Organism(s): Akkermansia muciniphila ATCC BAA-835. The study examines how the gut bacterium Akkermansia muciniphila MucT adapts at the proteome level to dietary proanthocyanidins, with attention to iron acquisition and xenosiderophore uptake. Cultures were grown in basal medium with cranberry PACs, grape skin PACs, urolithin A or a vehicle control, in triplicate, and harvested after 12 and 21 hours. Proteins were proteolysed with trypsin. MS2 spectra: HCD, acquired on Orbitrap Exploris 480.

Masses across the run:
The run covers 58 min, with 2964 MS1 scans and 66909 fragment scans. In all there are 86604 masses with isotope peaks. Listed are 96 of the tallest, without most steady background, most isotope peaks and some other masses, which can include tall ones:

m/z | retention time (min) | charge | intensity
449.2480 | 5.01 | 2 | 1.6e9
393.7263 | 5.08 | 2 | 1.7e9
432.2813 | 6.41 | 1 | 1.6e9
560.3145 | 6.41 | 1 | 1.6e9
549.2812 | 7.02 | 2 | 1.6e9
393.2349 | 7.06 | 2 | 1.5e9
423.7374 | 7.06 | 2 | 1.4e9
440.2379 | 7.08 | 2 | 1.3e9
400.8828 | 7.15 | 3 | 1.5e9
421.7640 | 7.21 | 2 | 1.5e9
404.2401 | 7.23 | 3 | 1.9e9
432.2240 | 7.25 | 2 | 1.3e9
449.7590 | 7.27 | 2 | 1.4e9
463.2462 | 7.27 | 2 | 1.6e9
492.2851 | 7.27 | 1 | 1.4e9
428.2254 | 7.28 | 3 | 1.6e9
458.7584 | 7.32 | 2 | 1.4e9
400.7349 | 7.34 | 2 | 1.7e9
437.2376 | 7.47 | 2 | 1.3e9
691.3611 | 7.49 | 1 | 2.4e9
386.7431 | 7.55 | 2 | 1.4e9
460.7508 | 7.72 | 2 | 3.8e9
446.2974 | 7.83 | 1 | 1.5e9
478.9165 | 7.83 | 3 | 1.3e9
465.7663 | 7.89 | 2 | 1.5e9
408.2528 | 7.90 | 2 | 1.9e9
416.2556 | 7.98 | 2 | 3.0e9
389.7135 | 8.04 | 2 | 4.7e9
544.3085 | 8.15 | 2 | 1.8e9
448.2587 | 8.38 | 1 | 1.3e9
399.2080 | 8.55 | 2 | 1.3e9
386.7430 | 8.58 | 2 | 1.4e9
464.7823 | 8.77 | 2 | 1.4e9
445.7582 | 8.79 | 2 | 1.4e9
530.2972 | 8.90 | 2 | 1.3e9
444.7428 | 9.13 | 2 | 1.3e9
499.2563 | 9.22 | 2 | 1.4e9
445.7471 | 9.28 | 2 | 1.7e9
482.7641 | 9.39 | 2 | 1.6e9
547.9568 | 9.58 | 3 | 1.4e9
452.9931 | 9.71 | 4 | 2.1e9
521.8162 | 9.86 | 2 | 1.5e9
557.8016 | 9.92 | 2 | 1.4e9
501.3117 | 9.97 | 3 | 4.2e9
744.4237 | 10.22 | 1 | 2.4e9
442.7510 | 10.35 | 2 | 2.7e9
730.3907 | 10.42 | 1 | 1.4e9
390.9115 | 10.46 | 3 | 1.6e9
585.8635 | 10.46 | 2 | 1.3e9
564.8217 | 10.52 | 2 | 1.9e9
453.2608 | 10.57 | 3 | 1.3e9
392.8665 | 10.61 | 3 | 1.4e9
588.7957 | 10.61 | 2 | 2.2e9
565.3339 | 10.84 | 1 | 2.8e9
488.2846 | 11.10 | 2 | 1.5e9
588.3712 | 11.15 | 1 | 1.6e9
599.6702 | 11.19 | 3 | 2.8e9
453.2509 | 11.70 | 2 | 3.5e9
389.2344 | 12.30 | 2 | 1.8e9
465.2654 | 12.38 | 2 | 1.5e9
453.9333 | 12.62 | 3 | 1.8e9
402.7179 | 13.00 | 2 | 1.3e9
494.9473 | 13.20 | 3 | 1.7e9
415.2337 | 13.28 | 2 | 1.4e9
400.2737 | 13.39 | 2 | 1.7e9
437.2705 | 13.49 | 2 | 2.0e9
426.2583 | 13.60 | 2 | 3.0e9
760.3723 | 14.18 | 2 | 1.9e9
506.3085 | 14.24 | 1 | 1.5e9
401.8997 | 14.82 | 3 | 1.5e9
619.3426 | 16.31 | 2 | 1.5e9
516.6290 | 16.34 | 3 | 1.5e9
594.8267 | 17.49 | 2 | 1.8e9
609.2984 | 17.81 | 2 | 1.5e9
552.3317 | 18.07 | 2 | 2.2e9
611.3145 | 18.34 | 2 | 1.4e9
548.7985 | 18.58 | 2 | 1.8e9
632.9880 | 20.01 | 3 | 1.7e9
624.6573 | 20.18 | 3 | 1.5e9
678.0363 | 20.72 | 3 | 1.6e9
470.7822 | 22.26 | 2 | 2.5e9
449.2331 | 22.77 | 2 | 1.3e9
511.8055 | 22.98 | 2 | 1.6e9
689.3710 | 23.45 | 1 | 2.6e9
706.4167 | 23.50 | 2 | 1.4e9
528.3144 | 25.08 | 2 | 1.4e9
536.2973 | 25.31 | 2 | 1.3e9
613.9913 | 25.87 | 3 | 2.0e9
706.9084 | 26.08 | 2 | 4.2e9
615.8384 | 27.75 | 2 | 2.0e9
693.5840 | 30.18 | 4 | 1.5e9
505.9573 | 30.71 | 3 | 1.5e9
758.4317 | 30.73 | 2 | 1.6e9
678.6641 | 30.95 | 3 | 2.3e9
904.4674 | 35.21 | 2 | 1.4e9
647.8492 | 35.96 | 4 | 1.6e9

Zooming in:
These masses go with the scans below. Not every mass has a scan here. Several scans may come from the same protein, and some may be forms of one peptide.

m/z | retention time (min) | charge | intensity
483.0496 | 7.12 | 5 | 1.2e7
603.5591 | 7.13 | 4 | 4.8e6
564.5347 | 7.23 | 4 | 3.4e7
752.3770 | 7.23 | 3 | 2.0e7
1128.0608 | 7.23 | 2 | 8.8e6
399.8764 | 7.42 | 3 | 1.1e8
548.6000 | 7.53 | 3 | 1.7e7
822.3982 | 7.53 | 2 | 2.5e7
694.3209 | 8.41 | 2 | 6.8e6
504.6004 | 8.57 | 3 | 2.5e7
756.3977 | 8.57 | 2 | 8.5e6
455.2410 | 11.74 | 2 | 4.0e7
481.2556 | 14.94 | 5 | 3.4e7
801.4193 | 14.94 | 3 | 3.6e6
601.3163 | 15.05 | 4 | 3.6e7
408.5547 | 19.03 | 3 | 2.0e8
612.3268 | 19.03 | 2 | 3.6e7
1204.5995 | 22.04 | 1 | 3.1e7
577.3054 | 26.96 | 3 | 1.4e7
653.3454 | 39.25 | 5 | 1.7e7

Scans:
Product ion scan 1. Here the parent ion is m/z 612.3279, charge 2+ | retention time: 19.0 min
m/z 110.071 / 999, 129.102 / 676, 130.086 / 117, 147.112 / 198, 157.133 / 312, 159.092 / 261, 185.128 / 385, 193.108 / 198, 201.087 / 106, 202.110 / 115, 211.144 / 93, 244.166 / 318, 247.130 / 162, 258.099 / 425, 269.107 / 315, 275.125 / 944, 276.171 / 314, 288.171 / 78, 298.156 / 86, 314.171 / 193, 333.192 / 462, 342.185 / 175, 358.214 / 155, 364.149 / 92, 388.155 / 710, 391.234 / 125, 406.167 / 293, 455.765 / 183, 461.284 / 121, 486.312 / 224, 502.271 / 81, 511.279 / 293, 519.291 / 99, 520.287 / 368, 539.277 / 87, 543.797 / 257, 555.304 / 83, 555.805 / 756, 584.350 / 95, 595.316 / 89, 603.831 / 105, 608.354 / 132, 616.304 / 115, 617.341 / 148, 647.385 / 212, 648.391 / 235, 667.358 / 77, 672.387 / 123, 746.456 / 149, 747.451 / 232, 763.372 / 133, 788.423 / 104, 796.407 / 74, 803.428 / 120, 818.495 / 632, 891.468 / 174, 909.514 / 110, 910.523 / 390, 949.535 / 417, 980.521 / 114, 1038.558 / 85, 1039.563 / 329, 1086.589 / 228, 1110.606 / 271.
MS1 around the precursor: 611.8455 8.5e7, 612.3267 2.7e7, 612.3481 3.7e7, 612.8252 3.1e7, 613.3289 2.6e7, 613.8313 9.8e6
Candidates:
1) HHMPIFKWK 0.99
Ions assigned:
ion	m/z
y1	147.112
y2	333.192
y3	461.284
y4	608.354
y6	818.495
y7	949.535
y8	1086.589
y8²⁺	543.797
b2	275.125
b3	406.167
b5	616.304
b6	763.372
b7	891.468
b8²⁺	539.277
y1-H2O	129.102
y1-NH3	130.086
b3-H2O	388.155
a2	247.130
int. PI	211.144
int. HM	269.107
int. FK	276.171
int. MPI	342.185
int. PIF	358.214
int. PIFK	486.312
int. PIFKW	672.387
imm. H	110.071
imm. W	159.092
Apparently also in the isolation window: IAEYVKQFPK (2+), giving b2 185.128, y2 244.166, b3 314.171, y3 391.234, y4 519.291, y5 647.385, y6 746.456, y8 1038.558

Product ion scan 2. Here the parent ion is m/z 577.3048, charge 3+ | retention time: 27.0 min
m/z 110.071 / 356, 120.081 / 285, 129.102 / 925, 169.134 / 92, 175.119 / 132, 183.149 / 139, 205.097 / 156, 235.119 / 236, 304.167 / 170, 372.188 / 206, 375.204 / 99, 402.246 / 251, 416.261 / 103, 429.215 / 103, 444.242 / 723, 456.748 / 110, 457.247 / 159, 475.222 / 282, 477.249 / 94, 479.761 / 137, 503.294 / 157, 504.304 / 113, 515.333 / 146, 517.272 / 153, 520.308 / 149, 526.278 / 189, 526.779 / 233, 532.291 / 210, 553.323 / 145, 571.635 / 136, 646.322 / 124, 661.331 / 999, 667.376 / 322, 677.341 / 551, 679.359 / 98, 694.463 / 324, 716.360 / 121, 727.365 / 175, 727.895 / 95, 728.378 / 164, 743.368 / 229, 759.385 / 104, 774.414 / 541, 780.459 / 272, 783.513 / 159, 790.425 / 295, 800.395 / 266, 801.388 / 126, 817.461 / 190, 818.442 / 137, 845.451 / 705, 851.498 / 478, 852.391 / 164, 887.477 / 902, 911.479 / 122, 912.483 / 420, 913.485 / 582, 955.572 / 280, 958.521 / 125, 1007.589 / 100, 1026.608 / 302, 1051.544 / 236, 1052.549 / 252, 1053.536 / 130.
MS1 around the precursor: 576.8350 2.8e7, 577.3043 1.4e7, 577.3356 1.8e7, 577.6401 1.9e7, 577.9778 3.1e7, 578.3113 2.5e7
Candidates:
1) HPSMLIPNLC(pam)HGLAR 0.40
Ions assigned:
ion	m/z
y1	175.119
y4	416.261
y5	553.323
y6	727.365
y9	1051.544
y9²⁺	526.278
b2	235.119
b6	679.359
prec-NH3³⁺	571.635
imm. H	110.071
y9²⁺ isotope	526.779
y9 isotope	1052.549

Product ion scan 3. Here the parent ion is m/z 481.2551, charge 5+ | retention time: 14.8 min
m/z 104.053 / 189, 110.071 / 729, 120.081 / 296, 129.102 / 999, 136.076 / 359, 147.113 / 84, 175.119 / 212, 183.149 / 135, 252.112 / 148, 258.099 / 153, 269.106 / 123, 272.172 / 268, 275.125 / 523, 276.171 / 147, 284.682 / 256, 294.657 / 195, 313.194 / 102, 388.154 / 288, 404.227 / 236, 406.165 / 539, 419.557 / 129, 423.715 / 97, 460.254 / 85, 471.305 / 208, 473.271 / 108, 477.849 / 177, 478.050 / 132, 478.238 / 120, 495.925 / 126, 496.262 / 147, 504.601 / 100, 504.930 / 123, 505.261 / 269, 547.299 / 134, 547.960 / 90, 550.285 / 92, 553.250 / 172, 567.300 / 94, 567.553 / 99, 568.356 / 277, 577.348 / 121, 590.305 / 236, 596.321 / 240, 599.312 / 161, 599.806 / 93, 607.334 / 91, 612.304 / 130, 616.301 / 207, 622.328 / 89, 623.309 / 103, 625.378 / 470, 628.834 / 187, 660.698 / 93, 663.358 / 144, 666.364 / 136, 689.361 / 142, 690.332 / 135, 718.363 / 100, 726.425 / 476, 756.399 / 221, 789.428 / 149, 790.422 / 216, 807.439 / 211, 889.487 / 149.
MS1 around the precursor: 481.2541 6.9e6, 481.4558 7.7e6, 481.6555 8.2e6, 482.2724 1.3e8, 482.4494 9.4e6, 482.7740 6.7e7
Compared with scan 1, this peptide measures about 1178.60 Da heavier. Recurring here: scan 1's b2, b3, b5 and y1.
Candidates:
1) HHMPIFKWKGNHYTGPARPK 0.99
Ions assigned:
ion	m/z
y1	147.113
y4	471.305
y5	568.356
y5²⁺	284.682
y6	625.378
y6²⁺	313.194
y7	726.425
y8	889.487
y11²⁺	599.312
y12²⁺	663.358
y13²⁺	756.399
y13³⁺	504.601
y14³⁺	547.299
y15³⁺	596.321
y17³⁺	666.364
b2	275.125
b3	406.165
b4²⁺	252.112
b5	616.301
b12³⁺	505.261
b15³⁺	612.304
y1-H2O	129.102
y5-NH3²⁺	276.171
y11-H2O²⁺	590.305
b3-H2O	388.154
prec-NH3⁵⁺	477.849
int. HM	269.106
imm. M	104.053
imm. H	110.071
imm. F	120.081
imm. Y	136.076
prec-NH3⁵⁺ isotope	478.050
y13³⁺ isotope	504.930

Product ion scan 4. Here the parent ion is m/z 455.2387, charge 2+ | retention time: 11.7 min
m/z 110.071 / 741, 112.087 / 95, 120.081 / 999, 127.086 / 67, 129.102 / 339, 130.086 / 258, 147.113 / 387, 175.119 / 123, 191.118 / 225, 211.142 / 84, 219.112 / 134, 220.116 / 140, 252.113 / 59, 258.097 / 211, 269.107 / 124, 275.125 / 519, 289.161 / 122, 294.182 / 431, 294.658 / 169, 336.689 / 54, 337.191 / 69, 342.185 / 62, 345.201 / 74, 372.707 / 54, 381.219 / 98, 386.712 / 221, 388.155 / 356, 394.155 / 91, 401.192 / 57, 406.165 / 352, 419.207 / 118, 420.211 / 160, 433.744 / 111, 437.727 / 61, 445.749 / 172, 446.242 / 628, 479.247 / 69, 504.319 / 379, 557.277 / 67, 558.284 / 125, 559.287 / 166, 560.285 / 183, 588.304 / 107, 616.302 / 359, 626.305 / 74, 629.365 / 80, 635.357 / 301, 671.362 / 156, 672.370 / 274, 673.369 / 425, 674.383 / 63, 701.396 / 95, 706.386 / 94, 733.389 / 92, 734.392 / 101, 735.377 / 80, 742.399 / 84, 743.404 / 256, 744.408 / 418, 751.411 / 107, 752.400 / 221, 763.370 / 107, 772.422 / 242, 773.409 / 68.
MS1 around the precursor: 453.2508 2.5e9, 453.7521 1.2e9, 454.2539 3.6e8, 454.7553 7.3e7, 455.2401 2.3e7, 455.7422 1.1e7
Compared with scan 1, the neutral mass is about 314.18 Da lighter. Shared peaks include that scan's b2, b3, b5, b6 and y1. Moved by the same mass, divided by the ion's charge: scan 1's y4 to 294.182 (y2 here), y6 to 504.319 (y4 here), y7 to 635.357 (y5 here), y8 to 772.422 (y6 here), y8²⁺ to 386.712 (y6²⁺ here).
Candidates:
1) HHMPIFK 0.90
Ions assigned:
ion	m/z
y1	147.113
y2	294.182
y4	504.319
y5	635.357
y6	772.422
y6²⁺	386.712
b2	275.125
b3	406.165
b4²⁺	252.113
b5	616.302
b6	763.370
y1-H2O	129.102
y1-NH3	130.086
b3-H2O	388.155
a5	588.304
a6	735.377
int. PI	211.142
int. HM	269.107
int. MPI	342.185
int. HMPI	479.247
imm. H	110.071
imm. F	120.081

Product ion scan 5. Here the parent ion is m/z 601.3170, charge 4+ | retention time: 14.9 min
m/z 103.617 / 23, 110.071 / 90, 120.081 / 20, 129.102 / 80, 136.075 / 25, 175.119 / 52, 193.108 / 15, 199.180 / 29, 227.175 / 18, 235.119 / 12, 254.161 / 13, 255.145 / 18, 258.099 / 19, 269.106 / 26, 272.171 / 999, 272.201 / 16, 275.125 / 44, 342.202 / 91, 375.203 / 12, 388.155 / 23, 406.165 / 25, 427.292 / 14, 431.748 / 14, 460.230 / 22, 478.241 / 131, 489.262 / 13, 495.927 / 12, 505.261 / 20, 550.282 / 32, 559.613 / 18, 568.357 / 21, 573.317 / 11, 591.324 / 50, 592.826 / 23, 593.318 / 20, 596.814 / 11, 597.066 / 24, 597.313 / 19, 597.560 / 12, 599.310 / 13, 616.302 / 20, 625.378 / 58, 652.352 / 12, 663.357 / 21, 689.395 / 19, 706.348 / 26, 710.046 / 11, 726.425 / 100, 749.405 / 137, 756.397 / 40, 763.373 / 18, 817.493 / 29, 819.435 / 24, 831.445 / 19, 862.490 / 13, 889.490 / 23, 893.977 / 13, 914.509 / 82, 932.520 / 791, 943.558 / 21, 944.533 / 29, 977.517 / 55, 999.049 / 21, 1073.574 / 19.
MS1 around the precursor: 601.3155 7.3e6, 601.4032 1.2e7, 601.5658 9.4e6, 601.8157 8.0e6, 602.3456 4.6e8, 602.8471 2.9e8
Same neutral mass as scan 3, in a different charge state and at about the same time. Recurring here: that scan's b12³⁺, y5, y6, y7, y8, y11²⁺, y12²⁺ and y13²⁺.
Candidates:
1) HHMPIFKWKGNHYTGPARPK 0.99
Ions assigned:
ion	m/z
y5	568.357
y6	625.378
y7	726.425
y8	889.490
y11²⁺	599.310
y12²⁺	663.357
y13²⁺	756.397
y15²⁺	893.977
y17²⁺	999.049
y18³⁺	710.046
b2	275.125
b3	406.165
b5	616.302
b6	763.373
b12³⁺	505.261
b13³⁺	559.613
y1-H2O	129.102
b3-H2O	388.155
prec-H2O⁴⁺	596.814
prec-NH3⁴⁺	597.066
imm. H	110.071
imm. F	120.081
imm. Y	136.075
prec-NH3⁴⁺ isotope	597.313
prec-NH3⁴⁺ 2nd isotope	597.560

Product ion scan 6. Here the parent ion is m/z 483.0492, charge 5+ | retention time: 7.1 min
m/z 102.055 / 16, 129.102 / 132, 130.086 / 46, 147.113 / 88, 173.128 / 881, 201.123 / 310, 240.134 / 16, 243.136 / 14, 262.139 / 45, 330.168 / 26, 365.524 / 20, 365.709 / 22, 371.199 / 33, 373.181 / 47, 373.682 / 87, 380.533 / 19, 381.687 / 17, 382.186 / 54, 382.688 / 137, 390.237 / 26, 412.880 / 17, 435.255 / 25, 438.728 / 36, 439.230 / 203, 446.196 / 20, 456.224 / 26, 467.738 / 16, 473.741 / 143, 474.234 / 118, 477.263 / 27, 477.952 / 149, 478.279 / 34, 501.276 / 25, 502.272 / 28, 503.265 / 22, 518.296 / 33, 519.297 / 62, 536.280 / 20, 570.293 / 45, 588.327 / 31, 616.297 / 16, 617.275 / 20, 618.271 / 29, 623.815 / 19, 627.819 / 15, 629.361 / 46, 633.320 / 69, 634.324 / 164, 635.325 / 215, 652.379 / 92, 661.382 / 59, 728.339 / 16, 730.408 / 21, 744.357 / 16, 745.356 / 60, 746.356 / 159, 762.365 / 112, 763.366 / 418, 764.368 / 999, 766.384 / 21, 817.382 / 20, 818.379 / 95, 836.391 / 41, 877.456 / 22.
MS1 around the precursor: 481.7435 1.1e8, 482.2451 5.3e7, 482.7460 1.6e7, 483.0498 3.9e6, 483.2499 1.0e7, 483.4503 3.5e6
Candidates:
1) RKPEEKGQDAPATDSATPEKQK 0.90
Ions assigned:
ion	m/z
y1	147.113
y5	629.361
y6	730.408
y6²⁺	365.709
b8²⁺	477.263
b10²⁺	570.293
b10³⁺	380.533
b11³⁺	412.880
b14²⁺	762.365
y1-H2O	129.102
y1-NH3	130.086
y12-H2O²⁺	627.819
imm. E	102.055

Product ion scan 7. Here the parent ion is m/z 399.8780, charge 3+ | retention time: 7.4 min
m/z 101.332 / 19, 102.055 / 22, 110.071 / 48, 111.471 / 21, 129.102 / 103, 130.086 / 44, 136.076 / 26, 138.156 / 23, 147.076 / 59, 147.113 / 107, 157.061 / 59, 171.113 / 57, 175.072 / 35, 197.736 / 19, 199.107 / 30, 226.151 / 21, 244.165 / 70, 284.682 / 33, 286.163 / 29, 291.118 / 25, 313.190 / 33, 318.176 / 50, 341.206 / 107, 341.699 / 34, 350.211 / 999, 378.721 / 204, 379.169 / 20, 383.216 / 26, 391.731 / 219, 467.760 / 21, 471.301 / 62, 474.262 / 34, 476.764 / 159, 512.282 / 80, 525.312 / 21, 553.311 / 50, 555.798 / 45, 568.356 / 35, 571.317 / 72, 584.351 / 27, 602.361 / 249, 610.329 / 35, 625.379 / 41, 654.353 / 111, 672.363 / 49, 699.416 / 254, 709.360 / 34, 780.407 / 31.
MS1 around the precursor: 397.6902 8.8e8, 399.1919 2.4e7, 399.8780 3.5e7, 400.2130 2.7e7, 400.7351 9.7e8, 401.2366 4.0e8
Compared with scan 3, the neutral mass is about 1204.63 Da lighter. The peaks in common include scan 3's y1, y4, y5, y5²⁺, y6 and y6²⁺.
Candidates:
1) GNHYTGPARPK 0.90
Ions assigned:
ion	m/z
y1	147.113
y2	244.165
y4	471.301
y5	568.356
y5²⁺	284.682
y6	625.379
y6²⁺	313.190
y1-H2O	129.102
y1-NH3	130.086
b3-H2O	291.118
imm. H	110.071
imm. Y	136.076
Apparently also in the isolation window: TPGRLEK (2+), giving b2 199.107, b5 525.312, y5 602.361, b6 654.353, y6 699.416

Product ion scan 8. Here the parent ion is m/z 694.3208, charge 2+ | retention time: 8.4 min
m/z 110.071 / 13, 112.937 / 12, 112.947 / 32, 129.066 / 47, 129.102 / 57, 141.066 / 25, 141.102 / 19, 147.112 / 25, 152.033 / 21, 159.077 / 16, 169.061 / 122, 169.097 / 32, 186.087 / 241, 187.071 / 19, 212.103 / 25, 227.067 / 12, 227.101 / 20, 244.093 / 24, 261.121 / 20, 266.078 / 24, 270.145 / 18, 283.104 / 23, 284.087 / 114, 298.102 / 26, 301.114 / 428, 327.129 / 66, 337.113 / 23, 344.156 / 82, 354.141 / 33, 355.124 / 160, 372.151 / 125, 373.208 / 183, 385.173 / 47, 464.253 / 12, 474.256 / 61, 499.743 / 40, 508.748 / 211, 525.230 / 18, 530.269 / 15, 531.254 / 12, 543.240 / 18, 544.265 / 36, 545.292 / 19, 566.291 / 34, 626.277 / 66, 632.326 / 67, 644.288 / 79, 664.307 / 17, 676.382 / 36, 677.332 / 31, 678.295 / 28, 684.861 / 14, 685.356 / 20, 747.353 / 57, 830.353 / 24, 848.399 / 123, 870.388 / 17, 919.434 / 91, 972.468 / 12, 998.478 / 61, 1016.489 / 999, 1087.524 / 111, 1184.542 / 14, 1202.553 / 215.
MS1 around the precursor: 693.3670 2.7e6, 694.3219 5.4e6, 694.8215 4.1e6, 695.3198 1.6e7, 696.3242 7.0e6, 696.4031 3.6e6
Candidates:
1) GQDAPATDSATPEK 0.99
Ions assigned:
ion	m/z
y1	147.112
y3	373.208
y4	474.256
y5	545.292
y6	632.326
y7	747.353
y8	848.399
y9	919.434
y10	1016.489
y10²⁺	508.748
y11	1087.524
y11²⁺	544.265
y12	1202.553
b2	186.087
b3	301.114
b4	372.151
y1-H2O	129.102
y10-H2O	998.478
y10-H2O²⁺	499.743
y12-H2O	1184.542
b2-NH3	169.061
b3-H2O	283.104
b3-NH3	284.087
b4-H2O	354.141
b4-NH3	355.124
a4	344.156
int. SA-H2O	141.066
int. AP-CO	141.102
int. SA	159.077
int. AP	169.097
int. DA	187.071
int. PE	227.101
int. QD	244.093
int. PAT	270.145
int. PATD	385.173
int. PATDSA	543.240

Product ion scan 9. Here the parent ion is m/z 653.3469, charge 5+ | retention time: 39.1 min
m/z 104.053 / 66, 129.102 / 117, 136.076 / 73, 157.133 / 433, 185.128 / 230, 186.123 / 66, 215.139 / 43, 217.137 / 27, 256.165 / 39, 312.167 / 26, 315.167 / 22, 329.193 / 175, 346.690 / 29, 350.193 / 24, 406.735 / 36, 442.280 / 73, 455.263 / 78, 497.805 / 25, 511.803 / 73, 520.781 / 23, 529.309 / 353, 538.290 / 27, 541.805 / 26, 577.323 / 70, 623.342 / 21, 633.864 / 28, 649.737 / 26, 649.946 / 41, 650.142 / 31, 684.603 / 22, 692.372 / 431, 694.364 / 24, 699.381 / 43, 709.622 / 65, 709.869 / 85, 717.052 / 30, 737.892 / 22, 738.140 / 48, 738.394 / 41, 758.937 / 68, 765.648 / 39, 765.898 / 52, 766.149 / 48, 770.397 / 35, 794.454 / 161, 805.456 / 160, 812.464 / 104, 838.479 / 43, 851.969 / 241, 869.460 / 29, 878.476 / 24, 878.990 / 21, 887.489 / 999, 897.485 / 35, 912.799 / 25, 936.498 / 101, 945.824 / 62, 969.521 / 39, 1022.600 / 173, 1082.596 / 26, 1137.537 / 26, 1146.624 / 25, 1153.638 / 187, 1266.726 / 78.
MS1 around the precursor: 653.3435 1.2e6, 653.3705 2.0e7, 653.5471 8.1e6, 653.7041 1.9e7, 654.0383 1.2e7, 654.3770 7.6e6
Candidates:
1) AIADATRLPIMLYSIP(ox)GRCGIEISVETISR isolated at M+1 0.25
Ions assigned:
ion	m/z
b2	185.128
b3	256.165
b7	699.381
b7²⁺	350.193
b8	812.464
b8²⁺	406.735
b9²⁺	455.263
b10	1022.600
b10²⁺	511.803
b11	1153.638
b11²⁺	577.323
b12	1266.726
b12²⁺	633.864
y8-NH3	887.489
b8-H2O	794.454
a2	157.133
int. TI	215.139
int. ATR	329.193
int. ATRL	442.280
imm. M	104.053
imm. Y	136.076

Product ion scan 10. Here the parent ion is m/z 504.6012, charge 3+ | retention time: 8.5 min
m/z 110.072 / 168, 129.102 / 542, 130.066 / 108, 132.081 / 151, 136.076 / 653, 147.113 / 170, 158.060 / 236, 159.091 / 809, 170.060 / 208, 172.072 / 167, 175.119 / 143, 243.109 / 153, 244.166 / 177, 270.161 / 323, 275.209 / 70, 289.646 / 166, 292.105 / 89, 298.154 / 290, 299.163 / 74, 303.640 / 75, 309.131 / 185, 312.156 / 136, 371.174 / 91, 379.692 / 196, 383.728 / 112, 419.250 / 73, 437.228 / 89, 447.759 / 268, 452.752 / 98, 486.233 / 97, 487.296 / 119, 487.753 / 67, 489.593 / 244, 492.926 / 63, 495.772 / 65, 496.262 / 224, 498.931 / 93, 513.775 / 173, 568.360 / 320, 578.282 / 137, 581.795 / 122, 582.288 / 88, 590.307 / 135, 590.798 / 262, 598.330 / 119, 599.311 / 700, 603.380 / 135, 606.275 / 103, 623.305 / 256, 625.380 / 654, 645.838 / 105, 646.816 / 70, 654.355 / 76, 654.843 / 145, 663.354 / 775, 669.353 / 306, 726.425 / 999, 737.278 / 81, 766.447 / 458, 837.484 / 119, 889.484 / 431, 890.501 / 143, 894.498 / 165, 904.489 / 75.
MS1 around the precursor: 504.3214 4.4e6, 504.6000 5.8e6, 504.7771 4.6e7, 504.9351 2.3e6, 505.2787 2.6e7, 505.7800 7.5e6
Against scan 7, the neutral mass is about 314.17 Da heavier. Shared peaks include scan 7's y1, y2, y5 and y6.
Candidates:
1) WKGNHYTGPARPK 0.99
Ions assigned:
ion	m/z
y1	147.113
y2	244.166
y5	568.360
y6	625.380
y7	726.425
y8	889.484
y9²⁺	513.775
y11²⁺	599.311
y12²⁺	663.354
b5	623.305
b5²⁺	312.156
y1-H2O	129.102
y11-H2O²⁺	590.307
y11-NH3²⁺	590.798
y12-H2O²⁺	654.355
y12-NH3²⁺	654.843
b2-NH3	298.154
b5-NH3	606.275
b5-NH3²⁺	303.640
prec-NH3³⁺	498.931
int. GNH	309.131
int. KGNH	437.228
imm. H	110.072
imm. Y	136.076
imm. W	159.091
Apparently also in the isolation window: NGAYNTLKK (2+), giving b2 172.072, b3 243.109, y2 275.209, y5 603.380, y6 766.447, y7 837.484, y8 894.498

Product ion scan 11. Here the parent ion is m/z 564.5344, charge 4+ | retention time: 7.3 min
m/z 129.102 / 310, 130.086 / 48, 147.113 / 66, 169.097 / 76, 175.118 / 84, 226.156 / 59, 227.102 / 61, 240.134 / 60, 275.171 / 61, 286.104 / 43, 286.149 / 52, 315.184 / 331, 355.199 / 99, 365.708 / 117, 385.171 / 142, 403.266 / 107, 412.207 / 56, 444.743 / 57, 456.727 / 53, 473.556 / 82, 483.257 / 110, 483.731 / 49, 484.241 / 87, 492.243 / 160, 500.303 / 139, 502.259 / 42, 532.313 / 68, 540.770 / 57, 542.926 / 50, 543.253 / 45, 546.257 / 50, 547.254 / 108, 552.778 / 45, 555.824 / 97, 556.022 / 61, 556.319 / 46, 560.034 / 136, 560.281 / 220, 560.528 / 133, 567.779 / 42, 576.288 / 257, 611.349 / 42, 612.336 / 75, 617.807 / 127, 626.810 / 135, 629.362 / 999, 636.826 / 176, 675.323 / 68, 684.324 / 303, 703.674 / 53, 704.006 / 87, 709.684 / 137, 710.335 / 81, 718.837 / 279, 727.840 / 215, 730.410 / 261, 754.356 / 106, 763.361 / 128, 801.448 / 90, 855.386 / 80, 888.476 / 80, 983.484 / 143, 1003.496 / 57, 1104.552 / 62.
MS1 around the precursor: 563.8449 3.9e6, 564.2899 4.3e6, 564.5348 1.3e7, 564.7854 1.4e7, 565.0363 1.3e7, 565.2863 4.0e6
Compared with scan 6, this peptide measures about 156.10 Da lighter. Shared peaks include scan 6's y1, y5, y6 and y6²⁺. Shifted by that mass, divided by the ion's charge: that scan's b10²⁺ to 492.243 (b9²⁺ here), b14²⁺ to 684.324 (b13²⁺ here).
Candidates:
1) KPEEKGQDAPATDSATPEKQK 0.99
Ions assigned:
ion	m/z
y1	147.113
y2	275.171
y3	403.266
y4	532.313
y5	629.362
y5²⁺	315.184
y6	730.410
y6²⁺	365.708
y7	801.448
y8	888.476
y8²⁺	444.743
y9²⁺	502.259
y10	1104.552
y10²⁺	552.778
y12²⁺	636.826
y20³⁺	709.684
b2	226.156
b3	355.199
b4	484.241
b5	612.336
b8²⁺	456.727
b9	983.484
b9²⁺	492.243
b10²⁺	540.770
b11²⁺	576.288
b12²⁺	626.810
b13²⁺	684.324
b14²⁺	727.840
b15²⁺	763.361
b16³⁺	542.926
b20³⁺	703.674
y1-H2O	129.102
y1-NH3	130.086
y5-H2O	611.349
b3-H2O²⁺	169.097
b9-NH3²⁺	483.731
b11-NH3²⁺	567.779
b12-H2O²⁺	617.807
b13-H2O²⁺	675.323
b14-H2O²⁺	718.837
b15-H2O²⁺	754.356
prec-H2O⁴⁺	560.034
prec-NH3⁴⁺	560.281
int. PE	227.102
int. APA	240.134
int. PATD	385.171
int. PEKQ	483.257
prec-NH3⁴⁺ isotope	560.528
b20³⁺ isotope	704.006

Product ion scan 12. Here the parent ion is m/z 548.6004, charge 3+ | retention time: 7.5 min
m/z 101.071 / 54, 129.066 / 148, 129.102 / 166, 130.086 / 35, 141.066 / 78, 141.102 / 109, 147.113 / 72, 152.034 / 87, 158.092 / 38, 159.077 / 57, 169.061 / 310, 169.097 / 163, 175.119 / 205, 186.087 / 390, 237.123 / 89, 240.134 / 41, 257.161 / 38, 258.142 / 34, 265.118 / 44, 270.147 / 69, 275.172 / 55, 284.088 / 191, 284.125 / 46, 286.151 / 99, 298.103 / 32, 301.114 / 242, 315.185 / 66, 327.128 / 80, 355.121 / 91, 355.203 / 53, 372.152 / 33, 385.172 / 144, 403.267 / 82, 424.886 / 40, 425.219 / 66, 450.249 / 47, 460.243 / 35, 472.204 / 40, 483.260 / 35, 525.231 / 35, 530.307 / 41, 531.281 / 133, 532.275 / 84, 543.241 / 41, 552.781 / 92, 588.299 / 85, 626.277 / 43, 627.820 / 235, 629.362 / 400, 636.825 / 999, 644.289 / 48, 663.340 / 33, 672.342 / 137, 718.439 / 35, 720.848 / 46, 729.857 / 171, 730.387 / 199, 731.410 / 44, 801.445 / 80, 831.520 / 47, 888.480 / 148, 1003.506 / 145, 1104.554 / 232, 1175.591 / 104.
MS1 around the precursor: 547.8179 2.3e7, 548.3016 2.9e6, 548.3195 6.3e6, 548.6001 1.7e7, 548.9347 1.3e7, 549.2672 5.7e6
Compared with scan 8, the neutral mass is about 256.15 Da heavier. The peaks in common include that scan's b2, b3, b4 and y1. Shifted by that mass: that scan's y3 to 629.362 (y5 here), y5 to 801.445 (y7 here), y6 to 888.480 (y8 here), y7 to 1003.506 (y9 here), y8 to 1104.554 (y10 here).
Candidates:
1) GQDAPATDSATPEKQK 0.99
Ions assigned:
ion	m/z
y1	147.113
y2	275.172
y3	403.267
y5	629.362
y5²⁺	315.185
y7	801.445
y8	888.480
y9	1003.506
y10	1104.554
y10²⁺	552.781
y11	1175.591
y11²⁺	588.299
y12²⁺	636.825
y13²⁺	672.342
y14²⁺	729.857
b2	186.087
b3	301.114
b4	372.152
y1-H2O	129.102
y1-NH3	130.086
y2-H2O	257.161
y2-NH3	258.142
y12-H2O²⁺	627.820
y13-H2O²⁺	663.340
y14-H2O²⁺	720.848
b2-NH3	169.061
b3-NH3	284.088
b4-NH3	355.121
a2	158.092
int. SA-H2O	141.066
int. AP-CO	141.102
int. SA	159.077
int. AP	169.097
int. APA	240.134
int. PAT	270.147
int. DAP	284.125
int. PATD	385.172
int. PATDS	472.204
int. PEKQ	483.260
int. PATDSA	543.241
imm. Q	101.071

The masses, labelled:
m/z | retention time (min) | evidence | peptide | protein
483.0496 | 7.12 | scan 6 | RKPEEKGQDAPATDSATPEKQK | Uncharacterized protein (B2UMG6)
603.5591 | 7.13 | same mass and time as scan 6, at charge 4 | RKPEEKGQDAPATDSATPEKQK | Uncharacterized protein (B2UMG6)
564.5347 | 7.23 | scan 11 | KPEEKGQDAPATDSATPEKQK | Uncharacterized protein (B2UMG6)
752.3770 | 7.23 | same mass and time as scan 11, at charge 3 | KPEEKGQDAPATDSATPEKQK | Uncharacterized protein (B2UMG6)
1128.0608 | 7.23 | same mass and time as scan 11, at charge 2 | KPEEKGQDAPATDSATPEKQK | Uncharacterized protein (B2UMG6)
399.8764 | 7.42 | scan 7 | GNHYTGPARPK | Uncharacterized protein (B2UMG6)
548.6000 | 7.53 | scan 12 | GQDAPATDSATPEKQK | Uncharacterized protein (B2UMG6)
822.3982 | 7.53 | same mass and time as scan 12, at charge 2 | GQDAPATDSATPEKQK | Uncharacterized protein (B2UMG6)
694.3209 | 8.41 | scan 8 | GQDAPATDSATPEK | Uncharacterized protein (B2UMG6)
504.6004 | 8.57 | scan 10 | WKGNHYTGPARPK | Uncharacterized protein (B2UMG6)
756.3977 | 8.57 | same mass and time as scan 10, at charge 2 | WKGNHYTGPARPK | Uncharacterized protein (B2UMG6)
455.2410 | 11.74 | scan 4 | HHMPIFK | Uncharacterized protein (B2UMG6)
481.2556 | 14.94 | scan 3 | HHMPIFKWKGNHYTGPARPK | Uncharacterized protein (B2UMG6)
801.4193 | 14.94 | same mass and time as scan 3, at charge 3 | HHMPIFKWKGNHYTGPARPK | Uncharacterized protein (B2UMG6)
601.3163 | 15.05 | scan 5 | HHMPIFKWKGNHYTGPARPK | Uncharacterized protein (B2UMG6)
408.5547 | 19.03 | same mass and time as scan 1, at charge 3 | HHMPIFKWK | Uncharacterized protein (B2UMG6)
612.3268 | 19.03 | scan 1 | HHMPIFKWK | Uncharacterized protein (B2UMG6)
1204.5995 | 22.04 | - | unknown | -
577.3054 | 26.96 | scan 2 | HPSMLIPNLC(pam)HGLAR (only a guess) | Uncharacterized protein (B2UMG6), if the peptide is right
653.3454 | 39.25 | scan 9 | AIADATRLPIMLYSIP(ox)GRCGIEISVETISR isolated at M+1 (only a guess) | dapA, if the peptide is right

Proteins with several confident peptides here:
- Scans 1, 3, 4, 5, 6, 7, 8, 10, 11 and 12: 9 peptides of Uncharacterized protein (Amuc_1704, B2UMG6). These scans cover residues 359-378 and 478-499 of its 547 residues. Scan 2 may belong here too.